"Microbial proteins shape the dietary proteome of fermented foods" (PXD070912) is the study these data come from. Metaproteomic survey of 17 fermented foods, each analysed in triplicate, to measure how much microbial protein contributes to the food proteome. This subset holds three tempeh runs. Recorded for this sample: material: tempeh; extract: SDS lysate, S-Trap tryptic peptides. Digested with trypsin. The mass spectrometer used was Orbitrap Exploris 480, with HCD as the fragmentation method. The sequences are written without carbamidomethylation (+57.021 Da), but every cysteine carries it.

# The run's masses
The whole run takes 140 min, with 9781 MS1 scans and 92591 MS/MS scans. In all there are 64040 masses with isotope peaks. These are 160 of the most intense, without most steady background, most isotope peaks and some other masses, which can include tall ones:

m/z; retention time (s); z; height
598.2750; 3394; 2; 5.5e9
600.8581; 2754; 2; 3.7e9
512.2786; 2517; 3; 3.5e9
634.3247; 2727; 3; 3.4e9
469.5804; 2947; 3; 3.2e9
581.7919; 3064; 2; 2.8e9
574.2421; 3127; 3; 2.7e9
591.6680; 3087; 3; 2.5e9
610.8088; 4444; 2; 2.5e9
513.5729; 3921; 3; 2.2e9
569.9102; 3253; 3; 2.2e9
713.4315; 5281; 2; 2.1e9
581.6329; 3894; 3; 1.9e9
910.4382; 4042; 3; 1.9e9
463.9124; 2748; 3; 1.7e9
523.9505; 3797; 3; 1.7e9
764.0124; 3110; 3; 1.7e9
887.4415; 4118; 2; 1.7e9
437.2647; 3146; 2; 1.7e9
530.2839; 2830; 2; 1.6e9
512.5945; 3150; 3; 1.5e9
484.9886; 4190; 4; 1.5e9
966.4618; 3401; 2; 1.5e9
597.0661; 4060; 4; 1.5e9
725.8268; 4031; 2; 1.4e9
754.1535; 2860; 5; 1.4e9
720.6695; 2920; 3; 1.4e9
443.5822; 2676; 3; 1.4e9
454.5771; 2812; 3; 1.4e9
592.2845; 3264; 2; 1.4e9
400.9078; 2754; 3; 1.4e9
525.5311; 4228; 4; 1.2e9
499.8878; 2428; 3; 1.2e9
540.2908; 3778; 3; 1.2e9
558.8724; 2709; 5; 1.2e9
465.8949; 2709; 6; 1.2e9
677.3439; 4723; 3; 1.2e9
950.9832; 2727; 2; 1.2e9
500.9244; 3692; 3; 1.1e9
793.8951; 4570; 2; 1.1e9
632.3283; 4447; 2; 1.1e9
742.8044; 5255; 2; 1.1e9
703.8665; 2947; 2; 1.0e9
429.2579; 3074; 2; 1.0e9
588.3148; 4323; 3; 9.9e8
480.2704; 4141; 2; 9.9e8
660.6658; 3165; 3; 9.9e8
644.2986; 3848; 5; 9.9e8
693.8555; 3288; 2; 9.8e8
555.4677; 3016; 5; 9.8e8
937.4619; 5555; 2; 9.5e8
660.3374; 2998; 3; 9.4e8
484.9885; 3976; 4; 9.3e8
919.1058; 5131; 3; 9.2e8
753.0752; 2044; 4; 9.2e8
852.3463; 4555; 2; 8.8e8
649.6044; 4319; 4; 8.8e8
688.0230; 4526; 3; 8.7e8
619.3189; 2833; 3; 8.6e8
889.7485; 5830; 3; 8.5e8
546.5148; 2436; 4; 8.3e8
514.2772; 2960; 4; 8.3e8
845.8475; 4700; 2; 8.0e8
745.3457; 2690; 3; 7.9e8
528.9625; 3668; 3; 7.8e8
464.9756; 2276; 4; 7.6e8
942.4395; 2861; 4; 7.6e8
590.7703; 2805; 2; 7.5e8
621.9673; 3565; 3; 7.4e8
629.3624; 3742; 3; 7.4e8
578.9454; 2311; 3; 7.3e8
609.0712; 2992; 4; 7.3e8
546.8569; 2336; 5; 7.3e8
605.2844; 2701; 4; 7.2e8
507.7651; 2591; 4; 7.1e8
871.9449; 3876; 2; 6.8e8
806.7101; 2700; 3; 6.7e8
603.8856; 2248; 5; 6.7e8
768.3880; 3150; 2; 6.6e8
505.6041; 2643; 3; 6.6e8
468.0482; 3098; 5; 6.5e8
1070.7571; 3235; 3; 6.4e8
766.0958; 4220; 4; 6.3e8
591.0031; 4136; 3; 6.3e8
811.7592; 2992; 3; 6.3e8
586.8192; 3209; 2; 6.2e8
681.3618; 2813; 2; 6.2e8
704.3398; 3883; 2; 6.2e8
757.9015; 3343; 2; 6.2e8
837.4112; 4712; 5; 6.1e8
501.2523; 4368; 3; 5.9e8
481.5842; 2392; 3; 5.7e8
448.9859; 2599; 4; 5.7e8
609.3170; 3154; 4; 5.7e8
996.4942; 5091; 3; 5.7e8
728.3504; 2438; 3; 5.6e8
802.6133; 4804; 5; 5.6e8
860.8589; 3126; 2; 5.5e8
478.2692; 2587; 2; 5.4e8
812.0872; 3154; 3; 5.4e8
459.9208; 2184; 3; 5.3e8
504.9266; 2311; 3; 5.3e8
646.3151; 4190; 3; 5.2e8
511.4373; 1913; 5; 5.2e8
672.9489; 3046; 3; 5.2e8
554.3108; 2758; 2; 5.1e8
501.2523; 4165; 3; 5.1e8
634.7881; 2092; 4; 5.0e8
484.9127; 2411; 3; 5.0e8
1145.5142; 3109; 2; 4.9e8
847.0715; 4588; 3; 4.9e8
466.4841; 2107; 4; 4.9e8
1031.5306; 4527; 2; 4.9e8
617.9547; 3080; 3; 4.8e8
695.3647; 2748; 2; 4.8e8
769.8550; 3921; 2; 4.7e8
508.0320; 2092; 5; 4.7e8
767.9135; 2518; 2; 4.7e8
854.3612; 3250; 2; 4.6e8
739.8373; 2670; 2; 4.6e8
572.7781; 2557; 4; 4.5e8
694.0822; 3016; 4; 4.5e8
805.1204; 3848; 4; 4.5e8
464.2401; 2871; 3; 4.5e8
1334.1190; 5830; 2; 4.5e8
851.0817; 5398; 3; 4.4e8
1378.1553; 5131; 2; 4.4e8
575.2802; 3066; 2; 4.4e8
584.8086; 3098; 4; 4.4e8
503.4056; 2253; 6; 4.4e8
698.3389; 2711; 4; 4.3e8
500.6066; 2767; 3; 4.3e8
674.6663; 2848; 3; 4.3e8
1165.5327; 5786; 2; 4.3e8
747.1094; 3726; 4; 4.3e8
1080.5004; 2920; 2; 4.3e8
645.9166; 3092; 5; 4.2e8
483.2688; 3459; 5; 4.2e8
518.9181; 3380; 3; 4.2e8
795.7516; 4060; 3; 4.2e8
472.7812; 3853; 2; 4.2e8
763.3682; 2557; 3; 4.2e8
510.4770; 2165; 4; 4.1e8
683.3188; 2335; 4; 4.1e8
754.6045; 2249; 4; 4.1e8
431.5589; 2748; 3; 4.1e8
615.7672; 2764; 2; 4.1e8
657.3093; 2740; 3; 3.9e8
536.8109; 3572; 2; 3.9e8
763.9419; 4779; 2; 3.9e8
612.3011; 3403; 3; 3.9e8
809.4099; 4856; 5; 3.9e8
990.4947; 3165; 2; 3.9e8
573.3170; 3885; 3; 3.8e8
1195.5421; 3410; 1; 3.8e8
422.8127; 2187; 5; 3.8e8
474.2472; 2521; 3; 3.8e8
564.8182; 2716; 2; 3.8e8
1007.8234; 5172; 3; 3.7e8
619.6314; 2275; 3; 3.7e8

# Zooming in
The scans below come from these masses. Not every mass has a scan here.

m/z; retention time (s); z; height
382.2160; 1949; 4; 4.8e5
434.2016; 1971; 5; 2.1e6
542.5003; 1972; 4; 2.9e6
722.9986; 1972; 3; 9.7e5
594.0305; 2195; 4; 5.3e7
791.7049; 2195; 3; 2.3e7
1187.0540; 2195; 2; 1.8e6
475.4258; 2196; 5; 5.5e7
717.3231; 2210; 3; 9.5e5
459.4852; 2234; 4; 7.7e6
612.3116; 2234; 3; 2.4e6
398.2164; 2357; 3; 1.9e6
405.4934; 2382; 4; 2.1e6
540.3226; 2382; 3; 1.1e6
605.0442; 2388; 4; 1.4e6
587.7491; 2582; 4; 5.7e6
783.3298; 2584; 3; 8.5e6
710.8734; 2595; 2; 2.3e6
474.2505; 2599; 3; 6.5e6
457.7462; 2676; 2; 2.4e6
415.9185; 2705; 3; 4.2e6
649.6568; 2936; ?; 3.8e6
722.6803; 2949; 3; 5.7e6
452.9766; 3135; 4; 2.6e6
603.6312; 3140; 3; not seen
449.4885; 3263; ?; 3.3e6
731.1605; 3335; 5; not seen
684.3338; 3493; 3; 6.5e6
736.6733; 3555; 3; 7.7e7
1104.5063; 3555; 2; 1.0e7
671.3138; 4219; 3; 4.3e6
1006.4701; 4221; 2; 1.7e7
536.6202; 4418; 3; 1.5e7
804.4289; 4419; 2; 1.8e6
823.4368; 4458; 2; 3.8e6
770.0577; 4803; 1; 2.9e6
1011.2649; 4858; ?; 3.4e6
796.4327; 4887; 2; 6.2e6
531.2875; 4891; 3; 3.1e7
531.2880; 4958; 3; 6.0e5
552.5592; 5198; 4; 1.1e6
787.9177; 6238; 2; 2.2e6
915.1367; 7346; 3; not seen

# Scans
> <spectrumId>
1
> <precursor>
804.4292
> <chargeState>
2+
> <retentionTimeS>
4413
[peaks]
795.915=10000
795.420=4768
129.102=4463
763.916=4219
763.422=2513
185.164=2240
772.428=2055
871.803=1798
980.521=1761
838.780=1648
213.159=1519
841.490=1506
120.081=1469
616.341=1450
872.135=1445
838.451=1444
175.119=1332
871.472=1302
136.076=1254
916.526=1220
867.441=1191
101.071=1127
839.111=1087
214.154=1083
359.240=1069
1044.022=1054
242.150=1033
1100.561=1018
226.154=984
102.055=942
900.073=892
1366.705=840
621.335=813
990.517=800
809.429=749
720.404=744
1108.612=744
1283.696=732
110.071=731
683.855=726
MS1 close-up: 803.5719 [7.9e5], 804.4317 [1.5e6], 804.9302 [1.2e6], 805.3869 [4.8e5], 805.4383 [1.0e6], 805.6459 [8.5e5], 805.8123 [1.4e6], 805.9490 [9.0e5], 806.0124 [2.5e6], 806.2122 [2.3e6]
Shortlist: {"QLEEKLM(ox)VFDLAR": 0.99}
Marked peaks: {"y1 +R": 175.12, "y3 +LA": 359.24, "y5 +FD": 621.34, "y6 +V": 720.40, "y7 +M(ox)": 867.44, "y8 +L": 980.52, "y9 +K": 1108.61, "y11 +EE": 1366.71, "y11(2+)": 683.86, "b2 +QL": 242.15, "y8-CH4SO": 916.53, "a1": 101.07, "a2": 214.15, "parent-CH4SO(2+)": 772.43, "parent-H2O(2+)": 795.42, "parent-NH3(2+)": 795.92, "imm. E": 102.06, "imm. F": 120.08}

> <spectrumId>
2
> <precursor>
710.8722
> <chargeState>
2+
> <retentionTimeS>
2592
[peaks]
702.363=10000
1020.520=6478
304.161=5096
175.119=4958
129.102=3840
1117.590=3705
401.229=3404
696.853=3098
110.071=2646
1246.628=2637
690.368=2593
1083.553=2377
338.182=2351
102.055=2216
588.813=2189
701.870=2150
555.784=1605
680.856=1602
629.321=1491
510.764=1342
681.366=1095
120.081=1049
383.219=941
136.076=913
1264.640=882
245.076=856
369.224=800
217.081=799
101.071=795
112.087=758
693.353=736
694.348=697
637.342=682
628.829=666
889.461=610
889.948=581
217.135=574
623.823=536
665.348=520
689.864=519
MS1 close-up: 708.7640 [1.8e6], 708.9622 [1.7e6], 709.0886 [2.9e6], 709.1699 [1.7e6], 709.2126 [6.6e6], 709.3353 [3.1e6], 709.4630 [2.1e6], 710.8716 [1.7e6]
Shortlist: {"FPRPPHQKEER": 0.98}
Marked peaks: {"y1 +R": 175.12, "y2 +E": 304.16, "y8": 1020.52, "y8(2+)": 510.76, "y9(2+) +R": 588.81, "y10(2+) +P": 637.34, "b3 +FPR": 401.23, "b9": 1117.59, "b10 +E": 1246.63, "b10(2+)": 623.82, "y10-NH3(2+)": 628.83, "b3-H2O": 383.22, "a2": 217.14, "parent-H2O(2+)": 701.87, "parent-NH3(2+)": 702.36, "imm. Q": 101.07, "imm. E": 102.06, "imm. H": 110.07, "imm. R-NH3": 112.09, "imm. F": 120.08}

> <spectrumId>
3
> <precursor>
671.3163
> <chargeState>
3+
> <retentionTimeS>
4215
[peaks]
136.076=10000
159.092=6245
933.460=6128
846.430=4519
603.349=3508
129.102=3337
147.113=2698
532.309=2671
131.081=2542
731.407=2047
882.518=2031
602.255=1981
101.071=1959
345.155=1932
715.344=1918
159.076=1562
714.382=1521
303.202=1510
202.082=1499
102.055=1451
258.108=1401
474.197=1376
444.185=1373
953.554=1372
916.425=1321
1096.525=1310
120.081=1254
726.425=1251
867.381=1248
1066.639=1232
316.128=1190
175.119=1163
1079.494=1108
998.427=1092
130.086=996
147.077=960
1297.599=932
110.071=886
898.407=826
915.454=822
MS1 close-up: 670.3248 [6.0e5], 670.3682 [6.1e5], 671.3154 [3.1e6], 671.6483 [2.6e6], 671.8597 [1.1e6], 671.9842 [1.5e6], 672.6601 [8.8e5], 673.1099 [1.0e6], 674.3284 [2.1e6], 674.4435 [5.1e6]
Shortlist: {"SAWEQISNYSDQATQGVK": 0.99}
Marked peaks: {"y1 +K": 147.11, "y3 +GV": 303.20, "y5 +TQ": 532.31, "y6 +A": 603.35, "y7 +Q": 731.41, "y8 +D": 846.43, "y9 +S": 933.46, "y10 +Y": 1096.53, "y12 +SN": 1297.60, "b2 +SA": 159.08, "b3 +W": 345.16, "b4 +E": 474.20, "b5 +Q": 602.26, "b6 +I": 715.34, "y1-H2O": 129.10, "y1-NH3": 130.09, "y7-NH3": 714.38, "y9-H2O": 915.45, "b8-H2O": 898.41, "a2": 131.08, "internal SN": 202.08, "internal EQ": 258.11, "internal WE": 316.13, "internal WEQ": 444.19, "imm. Q": 101.07, "imm. E": 102.06, "imm. Y": 136.08, "imm. W": 159.09}

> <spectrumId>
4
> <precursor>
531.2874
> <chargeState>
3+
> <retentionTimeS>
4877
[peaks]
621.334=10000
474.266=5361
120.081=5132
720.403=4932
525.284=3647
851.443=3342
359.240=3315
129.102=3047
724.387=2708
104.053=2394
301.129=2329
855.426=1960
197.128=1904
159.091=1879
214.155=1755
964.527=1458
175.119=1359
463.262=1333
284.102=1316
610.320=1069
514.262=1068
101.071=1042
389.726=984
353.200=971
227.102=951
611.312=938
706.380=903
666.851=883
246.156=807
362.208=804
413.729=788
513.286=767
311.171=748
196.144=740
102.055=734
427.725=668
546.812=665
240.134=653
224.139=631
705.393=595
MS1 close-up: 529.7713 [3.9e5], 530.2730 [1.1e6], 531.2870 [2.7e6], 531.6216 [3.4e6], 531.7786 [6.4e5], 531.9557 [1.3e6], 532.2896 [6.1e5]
Compared with scan 1, this peptide measures about 16.00 Da lighter. Recurring here: that scan's y1, y3, y5 and y6. Moved by the same mass: scan 1's y7 to 851.44, y8 to 964.53.
Shortlist: {"QLEEKLMVFDLAR": 0.99}
Marked peaks: {"y1 +R": 175.12, "y2 +A": 246.16, "y3 +L": 359.24, "y4 +D": 474.27, "y5 +F": 621.33, "y5(2+)": 311.17, "y6 +V": 720.40, "y7 +M": 851.44, "y8 +L": 964.53, "y9(2+) +K": 546.81, "y11-H2O(2+)": 666.85, "b2-H2O": 224.14, "b5-H2O": 610.32, "b6-NH3": 724.39, "b6-H2O(2+)": 362.21, "b7-NH3": 855.43, "b7-H2O(2+)": 427.73, "a1": 101.07, "a2": 214.16, "parent-H2O(3+)": 525.28, "imm. E": 102.06, "imm. M": 104.05, "imm. F": 120.08}

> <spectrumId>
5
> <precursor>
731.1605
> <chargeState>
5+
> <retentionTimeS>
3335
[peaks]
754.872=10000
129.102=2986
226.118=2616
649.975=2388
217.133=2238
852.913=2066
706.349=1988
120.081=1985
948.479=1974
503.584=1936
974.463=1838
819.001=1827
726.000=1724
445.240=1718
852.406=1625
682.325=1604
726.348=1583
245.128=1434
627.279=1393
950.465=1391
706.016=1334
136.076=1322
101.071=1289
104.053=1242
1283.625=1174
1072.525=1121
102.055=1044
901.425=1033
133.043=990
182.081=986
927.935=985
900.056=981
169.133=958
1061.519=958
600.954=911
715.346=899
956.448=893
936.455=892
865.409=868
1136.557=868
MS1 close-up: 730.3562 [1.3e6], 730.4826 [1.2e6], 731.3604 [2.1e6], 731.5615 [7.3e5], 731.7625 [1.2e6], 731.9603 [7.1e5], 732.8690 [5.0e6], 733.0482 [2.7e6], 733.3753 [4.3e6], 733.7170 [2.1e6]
Shortlist: {"FPPQQQQTQPGKEHAMNPVPQFTSPDYKPSNK": 0.90}
Marked peaks: {"y4": 445.24, "y8": 948.48, "y10 +TS": 1136.56, "y11 +F": 1283.63, "y12(2+) +Q": 706.35, "y13(2+) +P": 754.87, "y13(3+)": 503.58, "y28(3+)": 1061.52, "b2 +FP": 245.13, "b6": 726.35, "b17(2+)": 974.46, "b17(3+)": 649.98, "b18(3+) +P": 682.33, "b19(2+) +V": 1072.53, "b19(3+)": 715.35, "y1-H2O": 129.10, "a2": 217.13, "internal PQ": 226.12, "imm. Q": 101.07, "imm. E": 102.06, "imm. M": 104.05, "imm. F": 120.08, "imm. Y": 136.08}

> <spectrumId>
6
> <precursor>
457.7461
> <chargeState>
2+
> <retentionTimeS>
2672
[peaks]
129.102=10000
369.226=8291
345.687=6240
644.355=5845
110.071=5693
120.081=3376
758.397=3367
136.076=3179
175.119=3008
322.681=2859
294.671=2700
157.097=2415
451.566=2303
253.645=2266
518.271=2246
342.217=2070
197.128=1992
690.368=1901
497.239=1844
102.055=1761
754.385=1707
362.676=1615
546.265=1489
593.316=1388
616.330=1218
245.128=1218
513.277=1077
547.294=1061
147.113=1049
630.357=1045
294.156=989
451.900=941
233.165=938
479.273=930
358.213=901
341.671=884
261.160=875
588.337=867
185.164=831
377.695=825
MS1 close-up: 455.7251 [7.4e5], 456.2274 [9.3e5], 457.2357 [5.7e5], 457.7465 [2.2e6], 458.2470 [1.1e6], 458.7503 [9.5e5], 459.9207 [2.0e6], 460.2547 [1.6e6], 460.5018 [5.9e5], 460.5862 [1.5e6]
Shortlist: {"GVNPCVIR": 0.98}
Marked peaks: {"y1 +R": 175.12, "y5": 644.36, "y5(2+)": 322.68, "y6 +N": 758.40, "b2 +GV": 157.10, "a2": 129.10}

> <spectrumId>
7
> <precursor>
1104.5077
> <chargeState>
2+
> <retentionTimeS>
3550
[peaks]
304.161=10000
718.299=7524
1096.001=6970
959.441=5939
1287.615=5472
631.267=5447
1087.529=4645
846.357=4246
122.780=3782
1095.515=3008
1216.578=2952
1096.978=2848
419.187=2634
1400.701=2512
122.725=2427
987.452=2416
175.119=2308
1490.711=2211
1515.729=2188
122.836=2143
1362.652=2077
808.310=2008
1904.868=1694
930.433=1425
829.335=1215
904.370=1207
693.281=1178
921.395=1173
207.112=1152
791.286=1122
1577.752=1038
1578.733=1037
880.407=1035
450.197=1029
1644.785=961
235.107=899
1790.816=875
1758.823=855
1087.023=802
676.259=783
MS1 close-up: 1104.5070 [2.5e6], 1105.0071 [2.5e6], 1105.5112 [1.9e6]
Shortlist: {"SFNTNEDIAEKLQSPDDER": 0.99}
Marked peaks: {"y1 +R": 175.12, "y2 +E": 304.16, "y3 +D": 419.19, "y5 +PD": 631.27, "y6 +S": 718.30, "y7 +Q": 846.36, "y8 +L": 959.44, "y9 +K": 1087.53, "y10 +E": 1216.58, "y11 +A": 1287.62, "y12 +I": 1400.70, "y13 +D": 1515.73, "y15 +NE": 1758.82, "y16(2+) +T": 930.43, "y17(2+) +N": 987.45, "b2 +SF": 235.11, "b4 +NT": 450.20, "b6 +NE": 693.28, "b7 +D": 808.31, "b8 +I": 921.40, "b12": 1362.65, "b13 +Q": 1490.71, "b14 +S": 1577.75, "y7-NH3": 829.34, "b6-NH3": 676.26, "b7-NH3": 791.29, "b8-NH3": 904.37, "a2": 207.11, "parent-NH3(2+)": 1096.00}

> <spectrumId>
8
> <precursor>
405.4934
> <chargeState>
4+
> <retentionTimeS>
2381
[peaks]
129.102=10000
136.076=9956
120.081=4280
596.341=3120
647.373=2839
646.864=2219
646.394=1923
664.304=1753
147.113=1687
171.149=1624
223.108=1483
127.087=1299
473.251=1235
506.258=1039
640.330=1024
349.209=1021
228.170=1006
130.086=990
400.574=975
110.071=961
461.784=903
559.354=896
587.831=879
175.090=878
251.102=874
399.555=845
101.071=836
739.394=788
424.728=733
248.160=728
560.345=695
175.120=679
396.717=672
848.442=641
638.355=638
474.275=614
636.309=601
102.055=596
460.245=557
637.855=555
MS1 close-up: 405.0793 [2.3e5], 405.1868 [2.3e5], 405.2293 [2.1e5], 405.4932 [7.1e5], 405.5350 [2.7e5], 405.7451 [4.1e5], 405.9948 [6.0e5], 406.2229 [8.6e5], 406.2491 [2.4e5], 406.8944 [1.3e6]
Shortlist: {"VVKTPGGKLVYQTTK": 0.99}
Marked peaks: {"y1 +K": 147.11, "y2 +T": 248.16, "y3 +T": 349.21, "y5 +YQ": 640.33, "y6 +V": 739.39, "y11(2+)": 596.34, "y12(2+) +T": 646.86, "y13(3+) +K": 474.28, "y1-H2O": 129.10, "y1-NH3": 130.09, "y4-NH3": 460.25, "y11-NH3(2+)": 587.83, "y12-H2O(2+)": 637.86, "y12-NH3(2+)": 638.36, "a2": 171.15, "internal VK": 228.17, "imm. Q": 101.07, "imm. Y": 136.08}

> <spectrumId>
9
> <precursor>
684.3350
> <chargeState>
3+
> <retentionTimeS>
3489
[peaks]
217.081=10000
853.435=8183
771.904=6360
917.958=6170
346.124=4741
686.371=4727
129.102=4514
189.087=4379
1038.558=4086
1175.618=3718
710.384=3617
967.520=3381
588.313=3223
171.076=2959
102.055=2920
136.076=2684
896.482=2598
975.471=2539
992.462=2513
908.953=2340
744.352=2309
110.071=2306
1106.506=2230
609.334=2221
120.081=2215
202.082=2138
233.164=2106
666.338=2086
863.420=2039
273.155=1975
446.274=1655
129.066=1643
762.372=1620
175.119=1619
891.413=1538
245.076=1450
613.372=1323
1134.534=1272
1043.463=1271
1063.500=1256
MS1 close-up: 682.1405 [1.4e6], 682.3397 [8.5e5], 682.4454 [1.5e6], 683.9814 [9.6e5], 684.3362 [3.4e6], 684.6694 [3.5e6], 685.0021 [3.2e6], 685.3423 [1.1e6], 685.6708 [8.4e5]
Shortlist: {"TDEYGNPVHAASVTYVATR": 0.99}
Marked peaks: {"y1 +R": 175.12, "y4 +VAT": 446.27, "y5 +Y": 609.33, "y6 +T": 710.38, "y8 +SV": 896.48, "y9 +A": 967.52, "y10 +A": 1038.56, "y11 +H": 1175.62, "y11(2+)": 588.31, "y13(2+) +PV": 686.37, "y15(2+) +GN": 771.90, "y16(2+) +Y": 853.44, "y17(2+) +E": 917.96, "y18(2+) +D": 975.47, "b2 +TD": 217.08, "b3 +E": 346.12, "y17-H2O(2+)": 908.95, "a2": 189.09, "internal DE": 245.08, "imm. E": 102.06, "imm. H": 110.07, "imm. Y": 136.08}

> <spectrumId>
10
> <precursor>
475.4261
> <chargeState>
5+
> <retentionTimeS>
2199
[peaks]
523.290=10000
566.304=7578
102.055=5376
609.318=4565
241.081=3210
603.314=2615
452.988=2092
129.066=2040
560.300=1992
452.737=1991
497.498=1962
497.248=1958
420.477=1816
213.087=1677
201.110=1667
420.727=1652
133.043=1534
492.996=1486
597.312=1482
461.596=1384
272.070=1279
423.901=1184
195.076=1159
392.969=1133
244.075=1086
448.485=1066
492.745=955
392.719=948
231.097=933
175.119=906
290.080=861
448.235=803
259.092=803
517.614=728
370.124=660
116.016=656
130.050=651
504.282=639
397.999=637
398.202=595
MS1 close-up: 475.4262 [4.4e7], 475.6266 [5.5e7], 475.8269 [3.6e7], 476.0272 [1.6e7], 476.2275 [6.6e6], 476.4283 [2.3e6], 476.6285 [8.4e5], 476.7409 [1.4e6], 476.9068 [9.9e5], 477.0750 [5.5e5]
Shortlist: {"EEECEEGQIPRPRPQHPER": 0.99}
Marked peaks: {"y1 +R": 175.12, "y3(2+) +PE": 201.11, "y10(3+)": 423.90, "y11(3+) +I": 461.60, "y12(3+) +Q": 504.28, "y13(3+) +G": 523.29, "y14(3+) +E": 566.30, "y15(3+) +E": 609.32, "y16(5+) +C": 398.00, "b2 +EE": 259.09, "b2-H2O": 241.08, "b3-H2O": 370.12, "a1": 102.06, "a2": 231.10, "internal EC-H2O": 272.07, "internal EC": 290.08, "imm. C(cam)": 133.04, "y16(5+) isotope": 398.20}

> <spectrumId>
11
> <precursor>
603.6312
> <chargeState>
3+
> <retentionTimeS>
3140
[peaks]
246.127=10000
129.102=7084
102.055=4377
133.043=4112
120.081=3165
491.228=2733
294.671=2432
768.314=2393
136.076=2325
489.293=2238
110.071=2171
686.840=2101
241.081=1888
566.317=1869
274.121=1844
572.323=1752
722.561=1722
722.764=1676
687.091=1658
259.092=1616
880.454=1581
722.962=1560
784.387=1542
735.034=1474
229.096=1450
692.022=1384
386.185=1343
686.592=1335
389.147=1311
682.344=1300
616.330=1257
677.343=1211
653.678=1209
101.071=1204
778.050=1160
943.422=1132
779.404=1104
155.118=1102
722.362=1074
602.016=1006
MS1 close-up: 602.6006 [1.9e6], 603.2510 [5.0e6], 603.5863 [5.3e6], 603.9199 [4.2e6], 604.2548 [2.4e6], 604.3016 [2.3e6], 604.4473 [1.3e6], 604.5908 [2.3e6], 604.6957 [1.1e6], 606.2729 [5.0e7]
Shortlist: {"DMAKPEASVTDVDFKR": 0.60, "something else": 0.40}
Marked peaks: {"y6": 779.40, "y7 +T": 880.45, "y12(2+)": 682.34, "imm. E": 102.06, "imm. F": 120.08}

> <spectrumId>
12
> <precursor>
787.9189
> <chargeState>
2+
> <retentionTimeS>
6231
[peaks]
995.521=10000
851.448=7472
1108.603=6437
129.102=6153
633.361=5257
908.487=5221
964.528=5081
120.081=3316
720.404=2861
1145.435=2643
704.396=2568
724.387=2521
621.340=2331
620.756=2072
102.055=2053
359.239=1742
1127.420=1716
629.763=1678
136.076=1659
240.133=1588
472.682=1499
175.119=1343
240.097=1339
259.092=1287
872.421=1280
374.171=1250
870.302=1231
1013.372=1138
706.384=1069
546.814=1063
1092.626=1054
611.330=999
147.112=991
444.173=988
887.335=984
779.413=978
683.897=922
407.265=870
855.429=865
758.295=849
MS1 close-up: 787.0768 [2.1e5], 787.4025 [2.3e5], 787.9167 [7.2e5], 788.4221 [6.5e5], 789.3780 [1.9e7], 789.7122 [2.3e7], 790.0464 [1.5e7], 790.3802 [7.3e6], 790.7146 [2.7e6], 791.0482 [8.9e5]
Against scan 4, this peptide measures about 17.02 Da lighter. Shared peaks include scan 4's y1, y3, y5, y6, y7, y8 and y9(2+).
Shortlist: {"(pyro)-QLEEKLMVFDLAR": 0.99}
Marked peaks: {"y1 +R": 175.12, "y3 +LA": 359.24, "y5 +FD": 621.34, "y6 +V": 720.40, "y7 +M": 851.45, "y8 +L": 964.53, "y9 +K": 1092.63, "y9(2+)": 546.81, "y10(2+) +E": 611.33, "b6": 724.39, "b7 +M": 855.43, "b6-H2O": 706.38, "imm. E": 102.06, "imm. F": 120.08}

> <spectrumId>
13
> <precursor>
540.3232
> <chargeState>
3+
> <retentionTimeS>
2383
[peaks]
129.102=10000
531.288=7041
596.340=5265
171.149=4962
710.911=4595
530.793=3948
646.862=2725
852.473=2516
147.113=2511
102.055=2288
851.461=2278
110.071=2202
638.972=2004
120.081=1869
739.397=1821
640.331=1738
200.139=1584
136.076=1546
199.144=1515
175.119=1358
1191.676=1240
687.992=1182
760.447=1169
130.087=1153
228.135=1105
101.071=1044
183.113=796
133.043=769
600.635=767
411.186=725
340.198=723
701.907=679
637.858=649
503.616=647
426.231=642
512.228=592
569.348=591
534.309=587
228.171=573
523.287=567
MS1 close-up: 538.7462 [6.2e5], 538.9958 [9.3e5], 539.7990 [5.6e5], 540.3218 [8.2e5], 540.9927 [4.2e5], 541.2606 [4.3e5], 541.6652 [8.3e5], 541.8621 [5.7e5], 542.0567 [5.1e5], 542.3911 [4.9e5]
The same neutral mass as scan 8, at another charge and at about the same time. The peaks in common include that scan's y1, y5, y6, y11(2+) and y12(2+).
Shortlist: {"VVKTPGGKLVYQTTK": 0.99}
Marked peaks: {"y1 +K": 147.11, "y5": 640.33, "y6 +V": 739.40, "y7 +L": 852.47, "y11": 1191.68, "y11(2+)": 596.34, "y12(2+) +T": 646.86, "y13(2+) +K": 710.91, "y14(2+) +V": 760.45, "b2 +VV": 199.14, "y1-H2O": 129.10, "y1-NH3": 130.09, "y12-H2O(2+)": 637.86, "y13-H2O(2+)": 701.91, "a2": 171.15, "internal VK": 228.17, "internal PGGK": 340.20, "imm. Q": 101.07, "imm. Y": 136.08}

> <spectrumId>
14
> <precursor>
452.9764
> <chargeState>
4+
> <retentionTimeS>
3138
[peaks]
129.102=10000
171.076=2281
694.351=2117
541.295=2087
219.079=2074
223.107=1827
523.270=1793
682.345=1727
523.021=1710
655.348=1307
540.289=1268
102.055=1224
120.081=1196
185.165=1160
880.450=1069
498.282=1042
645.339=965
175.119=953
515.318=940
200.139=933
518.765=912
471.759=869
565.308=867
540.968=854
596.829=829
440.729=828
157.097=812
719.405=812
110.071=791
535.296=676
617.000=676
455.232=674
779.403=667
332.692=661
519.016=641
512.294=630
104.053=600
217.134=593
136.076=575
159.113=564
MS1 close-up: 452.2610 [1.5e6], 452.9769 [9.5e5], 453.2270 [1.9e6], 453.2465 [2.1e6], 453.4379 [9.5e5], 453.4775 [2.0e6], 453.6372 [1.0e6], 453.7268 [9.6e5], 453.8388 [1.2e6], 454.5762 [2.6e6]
Shortlist: {"DMAKPEASVTDVDFKR": 0.90}
Marked peaks: {"y1 +R": 175.12, "y4 +DFK": 565.31, "y5(2+) +V": 332.69, "y6 +D": 779.40, "y7 +T": 880.45, "y7(2+)": 440.73, "y12(2+)": 682.35, "y12(3+)": 455.23, "y3-NH3(2+)": 217.13, "a2": 219.08, "imm. E": 102.06, "imm. M": 104.05, "imm. F": 120.08}

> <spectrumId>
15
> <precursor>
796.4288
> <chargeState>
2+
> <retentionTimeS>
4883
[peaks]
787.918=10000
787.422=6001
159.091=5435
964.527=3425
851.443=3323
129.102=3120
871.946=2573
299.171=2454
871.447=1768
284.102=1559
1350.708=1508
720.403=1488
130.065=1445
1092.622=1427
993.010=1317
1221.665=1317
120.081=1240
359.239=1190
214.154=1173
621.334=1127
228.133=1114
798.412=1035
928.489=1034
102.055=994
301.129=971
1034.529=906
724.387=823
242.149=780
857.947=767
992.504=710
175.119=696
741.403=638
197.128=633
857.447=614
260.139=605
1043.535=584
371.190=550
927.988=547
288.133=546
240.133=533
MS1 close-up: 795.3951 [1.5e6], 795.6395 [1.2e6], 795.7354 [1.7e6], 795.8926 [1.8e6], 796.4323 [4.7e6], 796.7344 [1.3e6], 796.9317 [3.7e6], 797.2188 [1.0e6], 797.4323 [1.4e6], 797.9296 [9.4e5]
The same neutral mass as scan 4, in a different charge state and at about the same time. Recurring here: scan 4's y1, y3, y5, y6, y7 and y8.
Shortlist: {"QLEEKLMVFDLAR": 0.99}
Marked peaks: {"y1 +R": 175.12, "y3 +LA": 359.24, "y5 +FD": 621.33, "y6 +V": 720.40, "y7 +M": 851.44, "y8 +L": 964.53, "y9 +K": 1092.62, "y10 +E": 1221.67, "y11 +E": 1350.71, "b2 +QL": 242.15, "b3 +E": 371.19, "b6-NH3": 724.39, "a2": 214.15, "parent-H2O(2+)": 787.42, "parent-NH3(2+)": 787.92, "imm. E": 102.06, "imm. F": 120.08}

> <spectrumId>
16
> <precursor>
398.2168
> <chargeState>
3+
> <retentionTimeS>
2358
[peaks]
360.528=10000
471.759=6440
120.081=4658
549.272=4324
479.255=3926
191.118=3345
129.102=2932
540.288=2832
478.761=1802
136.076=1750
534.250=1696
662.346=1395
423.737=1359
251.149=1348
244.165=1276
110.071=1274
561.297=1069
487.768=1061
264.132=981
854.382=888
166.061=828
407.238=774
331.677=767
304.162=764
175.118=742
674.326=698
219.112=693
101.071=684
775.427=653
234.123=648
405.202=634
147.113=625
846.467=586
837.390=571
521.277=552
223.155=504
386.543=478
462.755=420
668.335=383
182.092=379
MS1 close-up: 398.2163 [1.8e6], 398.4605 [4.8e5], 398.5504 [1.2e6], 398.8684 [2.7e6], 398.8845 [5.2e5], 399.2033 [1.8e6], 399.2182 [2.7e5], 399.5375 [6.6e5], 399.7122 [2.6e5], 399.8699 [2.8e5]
Shortlist: {"AFQALKTEER": 0.99}
Marked peaks: {"y1 +R": 175.12, "y2 +E": 304.16, "y4 +TE": 534.25, "y5 +K": 662.35, "y5(2+)": 331.68, "y6 +L": 775.43, "y7 +A": 846.47, "y7(2+)": 423.74, "y8(2+) +Q": 487.77, "y9(2+) +F": 561.30, "b2 +AF": 219.11, "y8-H2O(2+)": 478.76, "y8-NH3(2+)": 479.26, "a2": 191.12, "imm. Q": 101.07, "imm. F": 120.08}

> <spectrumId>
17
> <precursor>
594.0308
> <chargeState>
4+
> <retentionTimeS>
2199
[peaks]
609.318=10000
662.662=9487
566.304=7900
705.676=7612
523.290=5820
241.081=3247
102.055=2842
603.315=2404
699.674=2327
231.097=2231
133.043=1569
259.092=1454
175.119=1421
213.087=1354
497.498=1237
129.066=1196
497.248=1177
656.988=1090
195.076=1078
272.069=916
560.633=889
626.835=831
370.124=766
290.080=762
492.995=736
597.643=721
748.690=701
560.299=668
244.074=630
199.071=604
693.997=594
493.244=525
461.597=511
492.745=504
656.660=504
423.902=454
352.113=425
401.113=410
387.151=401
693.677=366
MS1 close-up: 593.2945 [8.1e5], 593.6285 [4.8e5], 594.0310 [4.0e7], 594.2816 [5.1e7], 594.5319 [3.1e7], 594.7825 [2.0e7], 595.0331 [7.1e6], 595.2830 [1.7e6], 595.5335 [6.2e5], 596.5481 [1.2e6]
The same neutral mass as scan 10, in a different charge state and at about the same time. Recurring here: scan 10's b2, y1, y10(3+), y11(3+), y13(3+), y14(3+) and y15(3+).
Shortlist: {"EEECEEGQIPRPRPQHPER": 0.99}
Marked peaks: {"y1 +R": 175.12, "y10(3+)": 423.90, "y11(3+) +I": 461.60, "y13(3+) +GQ": 523.29, "y14(3+) +E": 566.30, "y15(3+) +E": 609.32, "y16(3+) +C": 662.66, "y16(4+)": 497.25, "y17(3+) +E": 705.68, "y18(3+) +E": 748.69, "b2 +EE": 259.09, "y10-NH3(2+)": 626.84, "b2-H2O": 241.08, "b3-H2O": 370.12, "a1": 102.06, "a2": 231.10, "internal EC-H2O": 272.07, "internal EC": 290.08, "imm. C(cam)": 133.04, "y16(4+) isotope": 497.50}

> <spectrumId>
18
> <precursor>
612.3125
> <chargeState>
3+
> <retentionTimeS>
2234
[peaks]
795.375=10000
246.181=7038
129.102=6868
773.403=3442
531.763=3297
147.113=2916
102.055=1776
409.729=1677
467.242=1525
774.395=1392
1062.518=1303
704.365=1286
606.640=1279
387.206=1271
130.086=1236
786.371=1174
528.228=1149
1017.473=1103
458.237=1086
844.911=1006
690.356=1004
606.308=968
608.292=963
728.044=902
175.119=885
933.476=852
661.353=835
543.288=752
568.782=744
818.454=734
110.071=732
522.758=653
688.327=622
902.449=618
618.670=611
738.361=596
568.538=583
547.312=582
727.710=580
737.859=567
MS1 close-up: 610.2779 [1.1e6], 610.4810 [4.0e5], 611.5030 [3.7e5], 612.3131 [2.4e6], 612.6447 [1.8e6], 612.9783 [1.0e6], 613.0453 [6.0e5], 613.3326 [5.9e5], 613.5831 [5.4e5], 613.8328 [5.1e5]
Shortlist: {"KREEFKDEPESVDVK": 0.99}
Marked peaks: {"y1 +K": 147.11, "y2 +V": 246.18, "y5 +SVD": 547.31, "y7 +PE": 773.40, "y7(2+)": 387.21, "y8 +E": 902.45, "y9 +D": 1017.47, "b4": 543.29, "b5 +F": 690.36, "b6 +K": 818.45, "b6(2+)": 409.73, "b7 +D": 933.48, "b7(2+)": 467.24, "b8 +E": 1062.52, "b8(2+)": 531.76, "b11(2+) +PES": 688.33, "b12(2+) +V": 737.86, "b13(2+) +D": 795.38, "b14(2+) +V": 844.91, "y1-H2O": 129.10, "y1-NH3": 130.09, "b7-H2O(2+)": 458.24, "b8-H2O(2+)": 522.76, "b13-H2O(2+)": 786.37, "parent-H2O(3+)": 606.31, "parent-NH3(3+)": 606.64, "internal PESVD": 528.23, "imm. E": 102.06, "b12(2+) isotope": 738.36}

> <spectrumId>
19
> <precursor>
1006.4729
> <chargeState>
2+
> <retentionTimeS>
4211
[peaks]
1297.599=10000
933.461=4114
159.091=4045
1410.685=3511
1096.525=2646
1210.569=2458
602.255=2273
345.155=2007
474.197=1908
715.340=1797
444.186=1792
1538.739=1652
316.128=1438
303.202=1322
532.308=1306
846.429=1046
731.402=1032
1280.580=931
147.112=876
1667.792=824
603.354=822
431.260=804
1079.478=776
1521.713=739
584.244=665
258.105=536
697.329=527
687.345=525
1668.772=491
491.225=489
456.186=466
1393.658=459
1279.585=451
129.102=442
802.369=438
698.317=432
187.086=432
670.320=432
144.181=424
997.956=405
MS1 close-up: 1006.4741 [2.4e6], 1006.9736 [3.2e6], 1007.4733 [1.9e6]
Same neutral mass as scan 3, in a different charge state and at about the same time. The peaks in common include scan 3's y1, y3, y5, y7, y8, y9, y10 and y12.
Shortlist: {"SAWEQISNYSDQATQGVK": 0.99}
Marked peaks: {"y1 +K": 147.11, "y3 +GV": 303.20, "y4 +Q": 431.26, "y5 +T": 532.31, "y7 +QA": 731.40, "y8 +D": 846.43, "y9 +S": 933.46, "y10 +Y": 1096.53, "y11 +N": 1210.57, "y12 +S": 1297.60, "y13 +I": 1410.69, "y14 +Q": 1538.74, "y15 +E": 1667.79, "b3 +SAW": 345.16, "b4 +E": 474.20, "b5 +Q": 602.26, "b6 +I": 715.34, "b7 +S": 802.37, "b9 +NY": 1079.48, "y1-H2O": 129.10, "y12-H2O": 1279.59, "y12-NH3": 1280.58, "y13-NH3": 1393.66, "y14-NH3": 1521.71, "b4-H2O": 456.19, "b5-H2O": 584.24, "b6-H2O": 697.33, "b6-NH3": 698.32, "a6": 687.35, "parent-NH3(2+)": 997.96, "internal WE": 316.13, "internal WEQ": 444.19, "imm. W": 159.09}

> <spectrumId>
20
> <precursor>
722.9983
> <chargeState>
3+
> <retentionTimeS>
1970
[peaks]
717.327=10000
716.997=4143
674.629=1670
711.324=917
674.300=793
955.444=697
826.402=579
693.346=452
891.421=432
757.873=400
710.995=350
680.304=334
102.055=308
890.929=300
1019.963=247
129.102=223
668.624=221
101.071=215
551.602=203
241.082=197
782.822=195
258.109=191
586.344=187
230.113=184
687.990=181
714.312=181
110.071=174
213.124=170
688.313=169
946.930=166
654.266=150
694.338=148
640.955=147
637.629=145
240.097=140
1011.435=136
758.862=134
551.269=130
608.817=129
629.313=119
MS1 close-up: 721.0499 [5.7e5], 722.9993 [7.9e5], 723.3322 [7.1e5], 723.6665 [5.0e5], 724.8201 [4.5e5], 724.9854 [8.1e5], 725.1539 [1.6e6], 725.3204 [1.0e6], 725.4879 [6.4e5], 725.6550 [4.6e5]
Shortlist: {"QEEEHEQREEQEWPRK": 0.99}
Marked peaks: {"y4": 586.34, "y8(2+)": 551.27, "y9(2+) +R": 629.31, "y10(2+) +Q": 693.35, "y11(2+) +E": 757.87, "y12(2+) +H": 826.40, "y13(2+) +E": 890.93, "y14(2+) +E": 955.44, "y15(2+) +E": 1019.96, "b2 +QE": 258.11, "y1-H2O": 129.10, "y14-NH3(2+)": 946.93, "y15-NH3(2+)": 1011.44, "b2-H2O": 240.10, "b2-NH3": 241.08, "b10-NH3(2+)": 654.27, "b12-NH3(2+)": 782.82, "a1": 101.07, "a2": 230.11, "parent-H2O(3+)": 717.00, "parent-NH3(3+)": 717.33, "imm. E": 102.06, "imm. H": 110.07}

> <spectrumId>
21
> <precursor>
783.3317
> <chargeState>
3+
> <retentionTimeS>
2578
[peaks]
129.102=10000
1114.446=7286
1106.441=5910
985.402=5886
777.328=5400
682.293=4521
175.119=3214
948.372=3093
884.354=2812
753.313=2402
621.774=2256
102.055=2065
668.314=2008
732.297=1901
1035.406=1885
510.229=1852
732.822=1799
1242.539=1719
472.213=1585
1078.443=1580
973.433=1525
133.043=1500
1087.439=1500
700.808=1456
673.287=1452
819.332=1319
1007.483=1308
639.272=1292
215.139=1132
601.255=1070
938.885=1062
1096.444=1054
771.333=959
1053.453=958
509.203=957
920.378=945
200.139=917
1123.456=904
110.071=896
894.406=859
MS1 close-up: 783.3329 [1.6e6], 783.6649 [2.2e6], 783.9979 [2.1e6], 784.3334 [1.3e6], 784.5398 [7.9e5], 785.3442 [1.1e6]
Shortlist: {"READEMSESAKETMNEGYDR": 0.99}
Marked peaks: {"y1 +R": 175.12, "y4 +GYD": 510.23, "y5 +E": 639.27, "y6 +N": 753.31, "y7 +M": 884.35, "y8 +T": 985.40, "y9 +E": 1114.45, "y10 +K": 1242.54, "y10(2+)": 621.77, "y12(2+) +SA": 700.81, "y16(2+)": 938.89, "y19(2+) +EAD": 1096.44, "b4": 472.21, "b5 +E": 601.26, "b6 +M": 732.30, "b7 +S": 819.33, "b8 +E": 948.37, "b9 +S": 1035.41, "b10 +A": 1106.44, "b12(2+) +KE": 682.29, "b13(2+) +T": 732.82, "b19(2+)": 1087.44, "b9-H2O(2+)": 509.20, "b12-H2O(2+)": 673.29, "a8": 920.38, "a10": 1078.44, "parent-H2O(3+)": 777.33, "internal AK": 200.14, "imm. E": 102.06}

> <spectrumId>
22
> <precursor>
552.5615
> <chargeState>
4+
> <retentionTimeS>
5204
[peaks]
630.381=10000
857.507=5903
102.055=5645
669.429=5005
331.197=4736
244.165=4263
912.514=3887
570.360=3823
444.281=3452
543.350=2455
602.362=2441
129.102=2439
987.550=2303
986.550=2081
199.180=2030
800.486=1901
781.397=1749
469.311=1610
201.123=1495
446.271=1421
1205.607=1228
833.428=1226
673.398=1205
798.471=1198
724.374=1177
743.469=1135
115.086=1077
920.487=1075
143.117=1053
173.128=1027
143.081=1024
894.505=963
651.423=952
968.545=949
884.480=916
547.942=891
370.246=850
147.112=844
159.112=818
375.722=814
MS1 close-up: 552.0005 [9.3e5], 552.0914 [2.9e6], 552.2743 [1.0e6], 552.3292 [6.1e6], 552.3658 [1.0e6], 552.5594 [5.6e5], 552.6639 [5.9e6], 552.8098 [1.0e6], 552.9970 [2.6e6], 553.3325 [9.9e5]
Shortlist: {"IIAAADDFGTPLKDALVAHLR": 0.60, "something else": 0.40}
Marked peaks: {"y8": 894.51, "y16(2+)": 884.48, "a2": 199.18}
Apparently also in the isolation window: KQIVTVEGGLSVISPK/3 at m/z 552.33, with y1 147.11, y2 244.17, y3 331.20, b3 370.25, y4 444.28, b4 469.31, y5 543.35, b5 570.36, y6 630.38, b6 669.43, y7 743.47, b7 798.47, y8 800.49, y9 857.51, b9 912.51, y10 986.55

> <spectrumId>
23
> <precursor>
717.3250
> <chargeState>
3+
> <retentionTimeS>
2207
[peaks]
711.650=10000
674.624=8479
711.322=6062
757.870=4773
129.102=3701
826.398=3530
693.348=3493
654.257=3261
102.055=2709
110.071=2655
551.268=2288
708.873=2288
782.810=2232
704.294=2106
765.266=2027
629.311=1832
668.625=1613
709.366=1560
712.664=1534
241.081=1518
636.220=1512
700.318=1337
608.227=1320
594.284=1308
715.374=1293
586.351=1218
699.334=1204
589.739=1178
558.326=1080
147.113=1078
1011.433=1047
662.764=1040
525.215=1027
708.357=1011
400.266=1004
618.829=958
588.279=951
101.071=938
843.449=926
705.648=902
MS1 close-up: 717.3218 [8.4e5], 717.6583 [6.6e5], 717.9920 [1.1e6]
Against scan 20, this peptide measures about 17.02 Da lighter. The peaks in common include scan 20's y4, y8(2+), y9(2+), y10(2+), y11(2+) and y12(2+).
Shortlist: {"(pyro)-QEEEHEQREEQEWPRK": 0.99}
Marked peaks: {"y1 +K": 147.11, "y3 +PR": 400.27, "y4 +W": 586.35, "y6 +QE": 843.45, "y8(2+) +EE": 551.27, "y9(2+) +R": 629.31, "y10(2+) +Q": 693.35, "y11(2+) +E": 757.87, "y12(2+) +H": 826.40, "y13(3+) +E": 594.28, "b2 +(pyro)-QE": 241.08, "b5 +EEH": 636.22, "b6 +E": 765.27, "b8(2+) +QR": 525.22, "b9(2+) +E": 589.74, "b10(2+) +E": 654.26, "b12(2+) +QE": 782.81, "y1-H2O": 129.10, "a5": 608.23, "parent-H2O(3+)": 711.32, "parent-NH3(3+)": 711.65, "imm. Q": 101.07, "imm. E": 102.06, "imm. H": 110.07}

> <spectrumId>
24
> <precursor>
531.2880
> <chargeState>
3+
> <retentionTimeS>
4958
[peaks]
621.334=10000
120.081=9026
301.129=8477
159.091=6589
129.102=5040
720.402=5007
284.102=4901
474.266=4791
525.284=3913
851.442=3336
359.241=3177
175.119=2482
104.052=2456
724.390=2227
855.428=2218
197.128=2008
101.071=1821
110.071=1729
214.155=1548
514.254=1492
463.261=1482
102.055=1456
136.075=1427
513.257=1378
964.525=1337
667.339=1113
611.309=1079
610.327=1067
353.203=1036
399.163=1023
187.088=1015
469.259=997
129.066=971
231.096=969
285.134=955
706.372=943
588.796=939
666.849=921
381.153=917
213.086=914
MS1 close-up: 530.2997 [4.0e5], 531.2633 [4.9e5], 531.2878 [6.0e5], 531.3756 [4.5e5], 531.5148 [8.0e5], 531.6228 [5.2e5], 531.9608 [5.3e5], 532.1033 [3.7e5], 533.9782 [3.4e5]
Same neutral mass as scan 15, at another charge. Shared peaks include scan 15's y1, y3, y5, y6, y7 and y8.
Shortlist: {"QLEEKLMVFDLAR": 0.99}
Marked peaks: {"y1 +R": 175.12, "y3 +LA": 359.24, "y4 +D": 474.27, "y5 +F": 621.33, "y6 +V": 720.40, "y7 +M": 851.44, "y8 +L": 964.53, "y11-H2O(2+)": 666.85, "y11-NH3(2+)": 667.34, "b6-NH3": 724.39, "b7-NH3": 855.43, "a1": 101.07, "a2": 214.16, "parent-H2O(3+)": 525.28, "imm. E": 102.06, "imm. M": 104.05, "imm. F": 120.08}

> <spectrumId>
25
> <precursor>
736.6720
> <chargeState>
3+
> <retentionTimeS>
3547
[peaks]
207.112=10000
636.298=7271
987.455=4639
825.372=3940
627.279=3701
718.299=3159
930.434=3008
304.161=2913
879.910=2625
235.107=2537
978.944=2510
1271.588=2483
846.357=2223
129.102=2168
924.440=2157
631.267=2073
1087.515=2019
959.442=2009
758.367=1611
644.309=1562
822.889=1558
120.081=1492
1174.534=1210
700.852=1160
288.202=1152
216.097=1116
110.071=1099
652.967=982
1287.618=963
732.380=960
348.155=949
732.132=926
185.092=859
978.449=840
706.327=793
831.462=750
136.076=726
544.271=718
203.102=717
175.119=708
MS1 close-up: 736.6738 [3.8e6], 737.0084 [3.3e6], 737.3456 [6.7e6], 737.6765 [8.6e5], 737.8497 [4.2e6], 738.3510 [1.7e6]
Same neutral mass as scan 7, at another charge and at about the same time. The peaks in common include scan 7's y2, y5, y6, y7, y8, y11, y16(2+) and y17(2+).
Shortlist: {"SFNTNEDIAEKLQSPDDER": 0.99}
Marked peaks: {"y1 +R": 175.12, "y2 +E": 304.16, "y5 +PDD": 631.27, "y6 +S": 718.30, "y7 +Q": 846.36, "y8 +L": 959.44, "y9(2+) +K": 544.27, "y11 +AE": 1287.62, "y11(2+)": 644.31, "y12(2+) +I": 700.85, "y13(2+) +D": 758.37, "y14(2+) +E": 822.89, "y15(2+) +N": 879.91, "y16(2+) +T": 930.43, "y17(2+) +N": 987.46, "b2 +SF": 235.11, "y17-H2O(2+)": 978.45, "y17-NH3(2+)": 978.94, "a2": 207.11, "internal SP": 185.09, "internal NT": 216.10, "imm. F": 120.08}

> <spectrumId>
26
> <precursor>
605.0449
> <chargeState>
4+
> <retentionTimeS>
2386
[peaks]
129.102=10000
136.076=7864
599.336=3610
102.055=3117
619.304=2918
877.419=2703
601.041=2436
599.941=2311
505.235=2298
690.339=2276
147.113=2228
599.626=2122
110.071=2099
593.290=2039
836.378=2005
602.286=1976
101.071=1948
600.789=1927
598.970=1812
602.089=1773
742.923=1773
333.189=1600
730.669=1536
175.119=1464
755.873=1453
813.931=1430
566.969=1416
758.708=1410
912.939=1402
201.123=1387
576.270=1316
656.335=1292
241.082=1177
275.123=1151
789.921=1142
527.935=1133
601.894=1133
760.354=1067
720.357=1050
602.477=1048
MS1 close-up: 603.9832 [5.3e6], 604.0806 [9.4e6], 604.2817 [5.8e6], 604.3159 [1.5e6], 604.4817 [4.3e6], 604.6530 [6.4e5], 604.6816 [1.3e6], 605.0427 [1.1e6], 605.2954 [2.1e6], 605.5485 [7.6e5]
Shortlist: {"KVSDYAGDAAQKSKDYAGDTAQK": 0.90}
Marked peaks: {"y1 +K": 147.11, "y6": 619.30, "y7 +A": 690.34, "y12(2+)": 656.34, "y13(2+) +Q": 720.36, "y14(2+) +A": 755.87, "y15(3+) +A": 527.94, "y17(2+) +GD": 877.42, "y18(2+) +A": 912.94, "y21(3+) +SDY": 730.67, "b5": 593.29, "b8 +AGD": 836.38, "y1-H2O": 129.10, "b5-NH3": 576.27, "parent-NH3(4+)": 600.79, "imm. Q": 101.07, "imm. Y": 136.08, "parent-NH3(4+) isotope": 601.04}

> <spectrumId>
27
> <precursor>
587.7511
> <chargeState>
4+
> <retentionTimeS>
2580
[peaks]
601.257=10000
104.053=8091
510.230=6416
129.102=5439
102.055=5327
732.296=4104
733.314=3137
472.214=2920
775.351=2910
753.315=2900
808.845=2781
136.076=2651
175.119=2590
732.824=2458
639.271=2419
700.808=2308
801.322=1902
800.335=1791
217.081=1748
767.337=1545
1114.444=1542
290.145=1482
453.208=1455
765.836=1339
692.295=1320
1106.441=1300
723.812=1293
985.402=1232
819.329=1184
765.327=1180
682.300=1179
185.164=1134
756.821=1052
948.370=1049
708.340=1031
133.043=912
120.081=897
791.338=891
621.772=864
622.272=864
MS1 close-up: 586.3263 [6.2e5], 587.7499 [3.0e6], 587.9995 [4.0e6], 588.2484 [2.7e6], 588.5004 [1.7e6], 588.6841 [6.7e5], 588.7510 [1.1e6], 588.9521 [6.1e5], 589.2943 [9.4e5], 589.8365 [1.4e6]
The same neutral mass as scan 21, in a different charge state and at about the same time. The peaks in common include scan 21's y1, y4, y5, y6, y8, y9, y10(2+) and y12(2+).
Shortlist: {"READEMSESAKETMNEGYDR": 0.99}
Marked peaks: {"y1 +R": 175.12, "y2 +D": 290.15, "y3 +Y": 453.21, "y4 +G": 510.23, "y5 +E": 639.27, "y6 +N": 753.32, "y8 +TM": 985.40, "y9 +E": 1114.44, "y10(2+) +K": 621.77, "y12(2+) +SA": 700.81, "y13(2+) +E": 765.33, "y14(2+) +S": 808.85, "b4": 472.21, "b5 +E": 601.26, "b6 +M": 732.30, "b7 +S": 819.33, "b8 +E": 948.37, "b10 +SA": 1106.44, "y12-NH3(2+)": 692.30, "y13-NH3(2+)": 756.82, "y14-NH3(2+)": 800.34, "b7-H2O": 801.32, "b13-H2O(2+)": 723.81, "a7": 791.34, "internal SE": 217.08, "imm. E": 102.06, "imm. M": 104.05, "imm. Y": 136.08, "y10(2+) isotope": 622.27, "y13(2+) isotope": 765.84}

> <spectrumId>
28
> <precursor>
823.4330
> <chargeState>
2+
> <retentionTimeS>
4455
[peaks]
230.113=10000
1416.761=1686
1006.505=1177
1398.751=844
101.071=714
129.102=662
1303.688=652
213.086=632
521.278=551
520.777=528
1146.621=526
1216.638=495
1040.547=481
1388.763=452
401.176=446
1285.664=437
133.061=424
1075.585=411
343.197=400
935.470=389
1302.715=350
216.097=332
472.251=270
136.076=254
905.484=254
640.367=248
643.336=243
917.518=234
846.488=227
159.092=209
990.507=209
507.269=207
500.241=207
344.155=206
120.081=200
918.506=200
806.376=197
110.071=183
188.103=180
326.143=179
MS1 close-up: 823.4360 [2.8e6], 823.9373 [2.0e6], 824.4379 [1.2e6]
Shortlist: {"NTQGVAGLGHAPISLPN": 0.99}
Marked peaks: {"y1 +N": 133.06, "y2 +P": 230.11, "y3 +L": 343.20, "y6 +PIS": 640.37, "y9 +GHA": 905.48, "y11 +GL": 1075.59, "y12 +A": 1146.62, "y14 +GV": 1302.72, "b2 +NT": 216.10, "b3 +Q": 344.16, "b4 +G": 401.18, "b5 +V": 500.24, "b10": 935.47, "b11 +A": 1006.51, "b13 +PI": 1216.64, "b14 +S": 1303.69, "b15 +L": 1416.76, "y2-NH3": 213.09, "b3-H2O": 326.14, "b14-H2O": 1285.66, "b14-H2O(2+)": 643.34, "b15-H2O": 1398.75, "a2": 188.10, "a5": 472.25, "a15": 1388.76, "imm. Q": 101.07, "imm. H": 110.07}

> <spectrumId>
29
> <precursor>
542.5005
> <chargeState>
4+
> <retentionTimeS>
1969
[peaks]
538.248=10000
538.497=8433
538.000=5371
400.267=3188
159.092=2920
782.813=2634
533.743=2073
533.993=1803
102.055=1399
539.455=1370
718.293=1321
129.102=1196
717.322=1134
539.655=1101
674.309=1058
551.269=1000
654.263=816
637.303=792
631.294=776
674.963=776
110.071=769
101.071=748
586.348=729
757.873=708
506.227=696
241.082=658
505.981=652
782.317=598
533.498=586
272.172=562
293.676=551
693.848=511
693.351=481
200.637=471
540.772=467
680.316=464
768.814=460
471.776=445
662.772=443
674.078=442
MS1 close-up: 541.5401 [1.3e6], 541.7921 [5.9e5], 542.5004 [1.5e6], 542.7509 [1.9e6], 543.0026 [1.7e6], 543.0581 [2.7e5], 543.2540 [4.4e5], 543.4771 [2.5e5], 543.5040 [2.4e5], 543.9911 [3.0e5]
Same neutral mass as scan 20, at another charge and at about the same time. The peaks in common include that scan's y4, y8(2+), y10(2+) and y11(2+).
Shortlist: {"QEEEHEQREEQEWPRK": 0.99}
Marked peaks: {"y3 +PRK": 400.27, "y3(2+)": 200.64, "y4 +W": 586.35, "y4(2+)": 293.68, "y8(2+)": 551.27, "y10(2+) +QR": 693.35, "y11(2+) +E": 757.87, "y14(3+) +EEH": 637.30, "y15(3+) +E": 680.32, "b10(2+)": 662.77, "b15(3+)": 674.31, "y1-H2O": 129.10, "b2-NH3": 241.08, "b10-NH3(2+)": 654.26, "b11-NH3(2+)": 718.29, "b12-H2O(2+)": 782.32, "b12-NH3(2+)": 782.81, "a1": 101.07, "parent-H2O(4+)": 538.00, "parent-NH3(4+)": 538.25, "imm. E": 102.06, "imm. H": 110.07, "imm. W": 159.09, "parent-NH3(4+) isotope": 538.50, "y10(2+) isotope": 693.85}

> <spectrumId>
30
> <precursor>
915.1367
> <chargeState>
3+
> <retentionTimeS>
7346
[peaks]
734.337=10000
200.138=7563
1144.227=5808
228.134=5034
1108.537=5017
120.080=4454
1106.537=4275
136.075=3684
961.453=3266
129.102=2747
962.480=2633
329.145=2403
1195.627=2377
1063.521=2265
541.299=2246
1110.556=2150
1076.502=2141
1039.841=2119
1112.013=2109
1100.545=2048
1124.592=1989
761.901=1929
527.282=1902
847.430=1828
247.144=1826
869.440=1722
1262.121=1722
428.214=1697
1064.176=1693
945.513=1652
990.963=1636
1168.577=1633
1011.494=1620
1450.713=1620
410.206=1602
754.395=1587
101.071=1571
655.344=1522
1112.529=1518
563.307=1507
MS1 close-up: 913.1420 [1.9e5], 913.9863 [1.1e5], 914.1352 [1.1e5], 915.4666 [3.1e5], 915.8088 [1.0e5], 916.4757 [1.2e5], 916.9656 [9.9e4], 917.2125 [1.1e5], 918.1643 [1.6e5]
Shortlist: {"VGGDVLNVDLAAAVNNLFNLPETMEK": 0.90}
Marked peaks: {"y6": 734.34, "y7 +L": 847.43, "y8 +N": 961.45, "y9 +F": 1108.54, "b4": 329.15, "b5 +V": 428.21, "b6 +L": 541.30, "b7 +N": 655.34, "b8 +V": 754.40, "b9 +D": 869.44, "b12 +LAA": 1124.59, "b13 +A": 1195.63, "b5-H2O": 410.21, "a2": 129.10, "internal LN-CO": 200.14, "internal LN": 228.13, "imm. F": 120.08}

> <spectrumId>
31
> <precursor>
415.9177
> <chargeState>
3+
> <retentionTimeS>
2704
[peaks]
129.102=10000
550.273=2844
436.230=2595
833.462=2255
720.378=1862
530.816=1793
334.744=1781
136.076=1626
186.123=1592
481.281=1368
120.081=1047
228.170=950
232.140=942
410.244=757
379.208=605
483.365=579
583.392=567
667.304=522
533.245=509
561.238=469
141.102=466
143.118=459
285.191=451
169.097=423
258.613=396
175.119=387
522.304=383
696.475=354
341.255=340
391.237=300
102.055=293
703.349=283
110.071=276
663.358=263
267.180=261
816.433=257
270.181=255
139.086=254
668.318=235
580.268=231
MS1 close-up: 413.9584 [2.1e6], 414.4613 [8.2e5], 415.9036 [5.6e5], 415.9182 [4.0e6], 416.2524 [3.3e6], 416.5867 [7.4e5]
Shortlist: {"GKVKIGINGFGR": 0.99}
Marked peaks: {"y1 +R": 175.12, "y2 +G": 232.14, "y3 +F": 379.21, "y4 +G": 436.23, "y5 +N": 550.27, "y6 +I": 663.36, "y7 +G": 720.38, "y8 +I": 833.46, "y9(2+) +K": 481.28, "y10(2+) +V": 530.82, "b2 +GK": 186.12, "b3 +V": 285.19, "b6 +KIG": 583.39, "b7 +I": 696.48, "y5-NH3": 533.25, "y7-NH3": 703.35, "y8-NH3": 816.43, "y10-NH3(2+)": 522.30, "b2-NH3": 169.10, "b3-H2O": 267.18, "parent-NH3(3+)": 410.24, "internal KV": 228.17, "internal VKI": 341.26, "imm. F": 120.08}

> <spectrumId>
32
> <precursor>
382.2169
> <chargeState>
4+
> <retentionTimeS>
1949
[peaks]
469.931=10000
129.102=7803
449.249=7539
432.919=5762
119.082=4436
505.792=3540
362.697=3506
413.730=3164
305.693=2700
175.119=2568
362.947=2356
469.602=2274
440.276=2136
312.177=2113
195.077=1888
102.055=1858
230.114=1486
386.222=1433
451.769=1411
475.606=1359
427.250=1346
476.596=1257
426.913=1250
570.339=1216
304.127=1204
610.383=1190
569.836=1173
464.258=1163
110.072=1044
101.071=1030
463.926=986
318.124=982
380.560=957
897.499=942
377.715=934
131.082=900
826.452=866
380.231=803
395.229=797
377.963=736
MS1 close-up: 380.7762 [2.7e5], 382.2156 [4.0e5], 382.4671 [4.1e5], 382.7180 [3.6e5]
Shortlist: {"TQGTKIASEGLKHR": 0.99}
Marked peaks: {"y1 +R": 175.12, "y2 +H": 312.18, "y3 +K": 440.28, "y5 +GL": 610.38, "y5(2+)": 305.69, "y7 +SE": 826.45, "y7(2+)": 413.73, "y8 +A": 897.50, "y8(2+)": 449.25, "y9(2+) +I": 505.79, "y10(2+) +K": 569.84, "y10(3+)": 380.23, "y12(3+) +GT": 432.92, "y13(3+) +Q": 475.61, "b2 +TQ": 230.11, "parent-H2O(4+)": 377.72, "parent-NH3(4+)": 377.96, "imm. Q": 101.07, "imm. E": 102.06, "imm. H": 110.07, "y10(2+) isotope": 570.34}

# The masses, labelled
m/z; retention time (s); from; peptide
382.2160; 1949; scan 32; TQGTKIASEGLKHR
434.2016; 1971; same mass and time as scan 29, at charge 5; QEEEHEQREEQEWPRK
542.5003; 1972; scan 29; QEEEHEQREEQEWPRK
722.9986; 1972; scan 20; QEEEHEQREEQEWPRK
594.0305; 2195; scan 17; EEECEEGQIPRPRPQHPER
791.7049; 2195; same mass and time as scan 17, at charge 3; EEECEEGQIPRPRPQHPER
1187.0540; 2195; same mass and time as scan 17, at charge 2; EEECEEGQIPRPRPQHPER
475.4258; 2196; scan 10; EEECEEGQIPRPRPQHPER
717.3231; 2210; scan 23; (pyro)-QEEEHEQREEQEWPRK
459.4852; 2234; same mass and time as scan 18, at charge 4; KREEFKDEPESVDVK
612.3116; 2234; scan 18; KREEFKDEPESVDVK
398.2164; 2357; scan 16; AFQALKTEER
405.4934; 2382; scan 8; VVKTPGGKLVYQTTK
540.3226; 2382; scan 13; VVKTPGGKLVYQTTK
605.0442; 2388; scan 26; KVSDYAGDAAQKSKDYAGDTAQK
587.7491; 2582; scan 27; READEMSESAKETMNEGYDR
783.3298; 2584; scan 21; READEMSESAKETMNEGYDR
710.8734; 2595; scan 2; FPRPPHQKEER
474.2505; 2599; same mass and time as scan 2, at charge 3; FPRPPHQKEER
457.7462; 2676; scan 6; GVNPCVIR
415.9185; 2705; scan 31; GKVKIGINGFGR
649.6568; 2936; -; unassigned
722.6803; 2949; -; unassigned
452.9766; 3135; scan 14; DMAKPEASVTDVDFKR
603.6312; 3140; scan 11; DMAKPEASVTDVDFKR (uncertain)
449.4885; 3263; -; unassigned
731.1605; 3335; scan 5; FPPQQQQTQPGKEHAMNPVPQFTSPDYKPSNK
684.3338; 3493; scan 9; TDEYGNPVHAASVTYVATR
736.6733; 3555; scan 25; SFNTNEDIAEKLQSPDDER
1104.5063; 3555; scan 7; SFNTNEDIAEKLQSPDDER
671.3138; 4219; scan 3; SAWEQISNYSDQATQGVK
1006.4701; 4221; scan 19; SAWEQISNYSDQATQGVK
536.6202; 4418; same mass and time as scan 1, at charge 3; QLEEKLM(ox)VFDLAR
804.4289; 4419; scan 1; QLEEKLM(ox)VFDLAR
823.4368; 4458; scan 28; NTQGVAGLGHAPISLPN
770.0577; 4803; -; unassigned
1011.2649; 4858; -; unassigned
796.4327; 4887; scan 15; QLEEKLMVFDLAR
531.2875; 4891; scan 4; QLEEKLMVFDLAR
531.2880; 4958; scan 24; QLEEKLMVFDLAR
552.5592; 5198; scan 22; IIAAADDFGTPLKDALVAHLR (uncertain)
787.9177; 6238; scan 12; (pyro)-QLEEKLMVFDLAR
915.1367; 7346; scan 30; VGGDVLNVDLAAAVNNLFNLPETMEK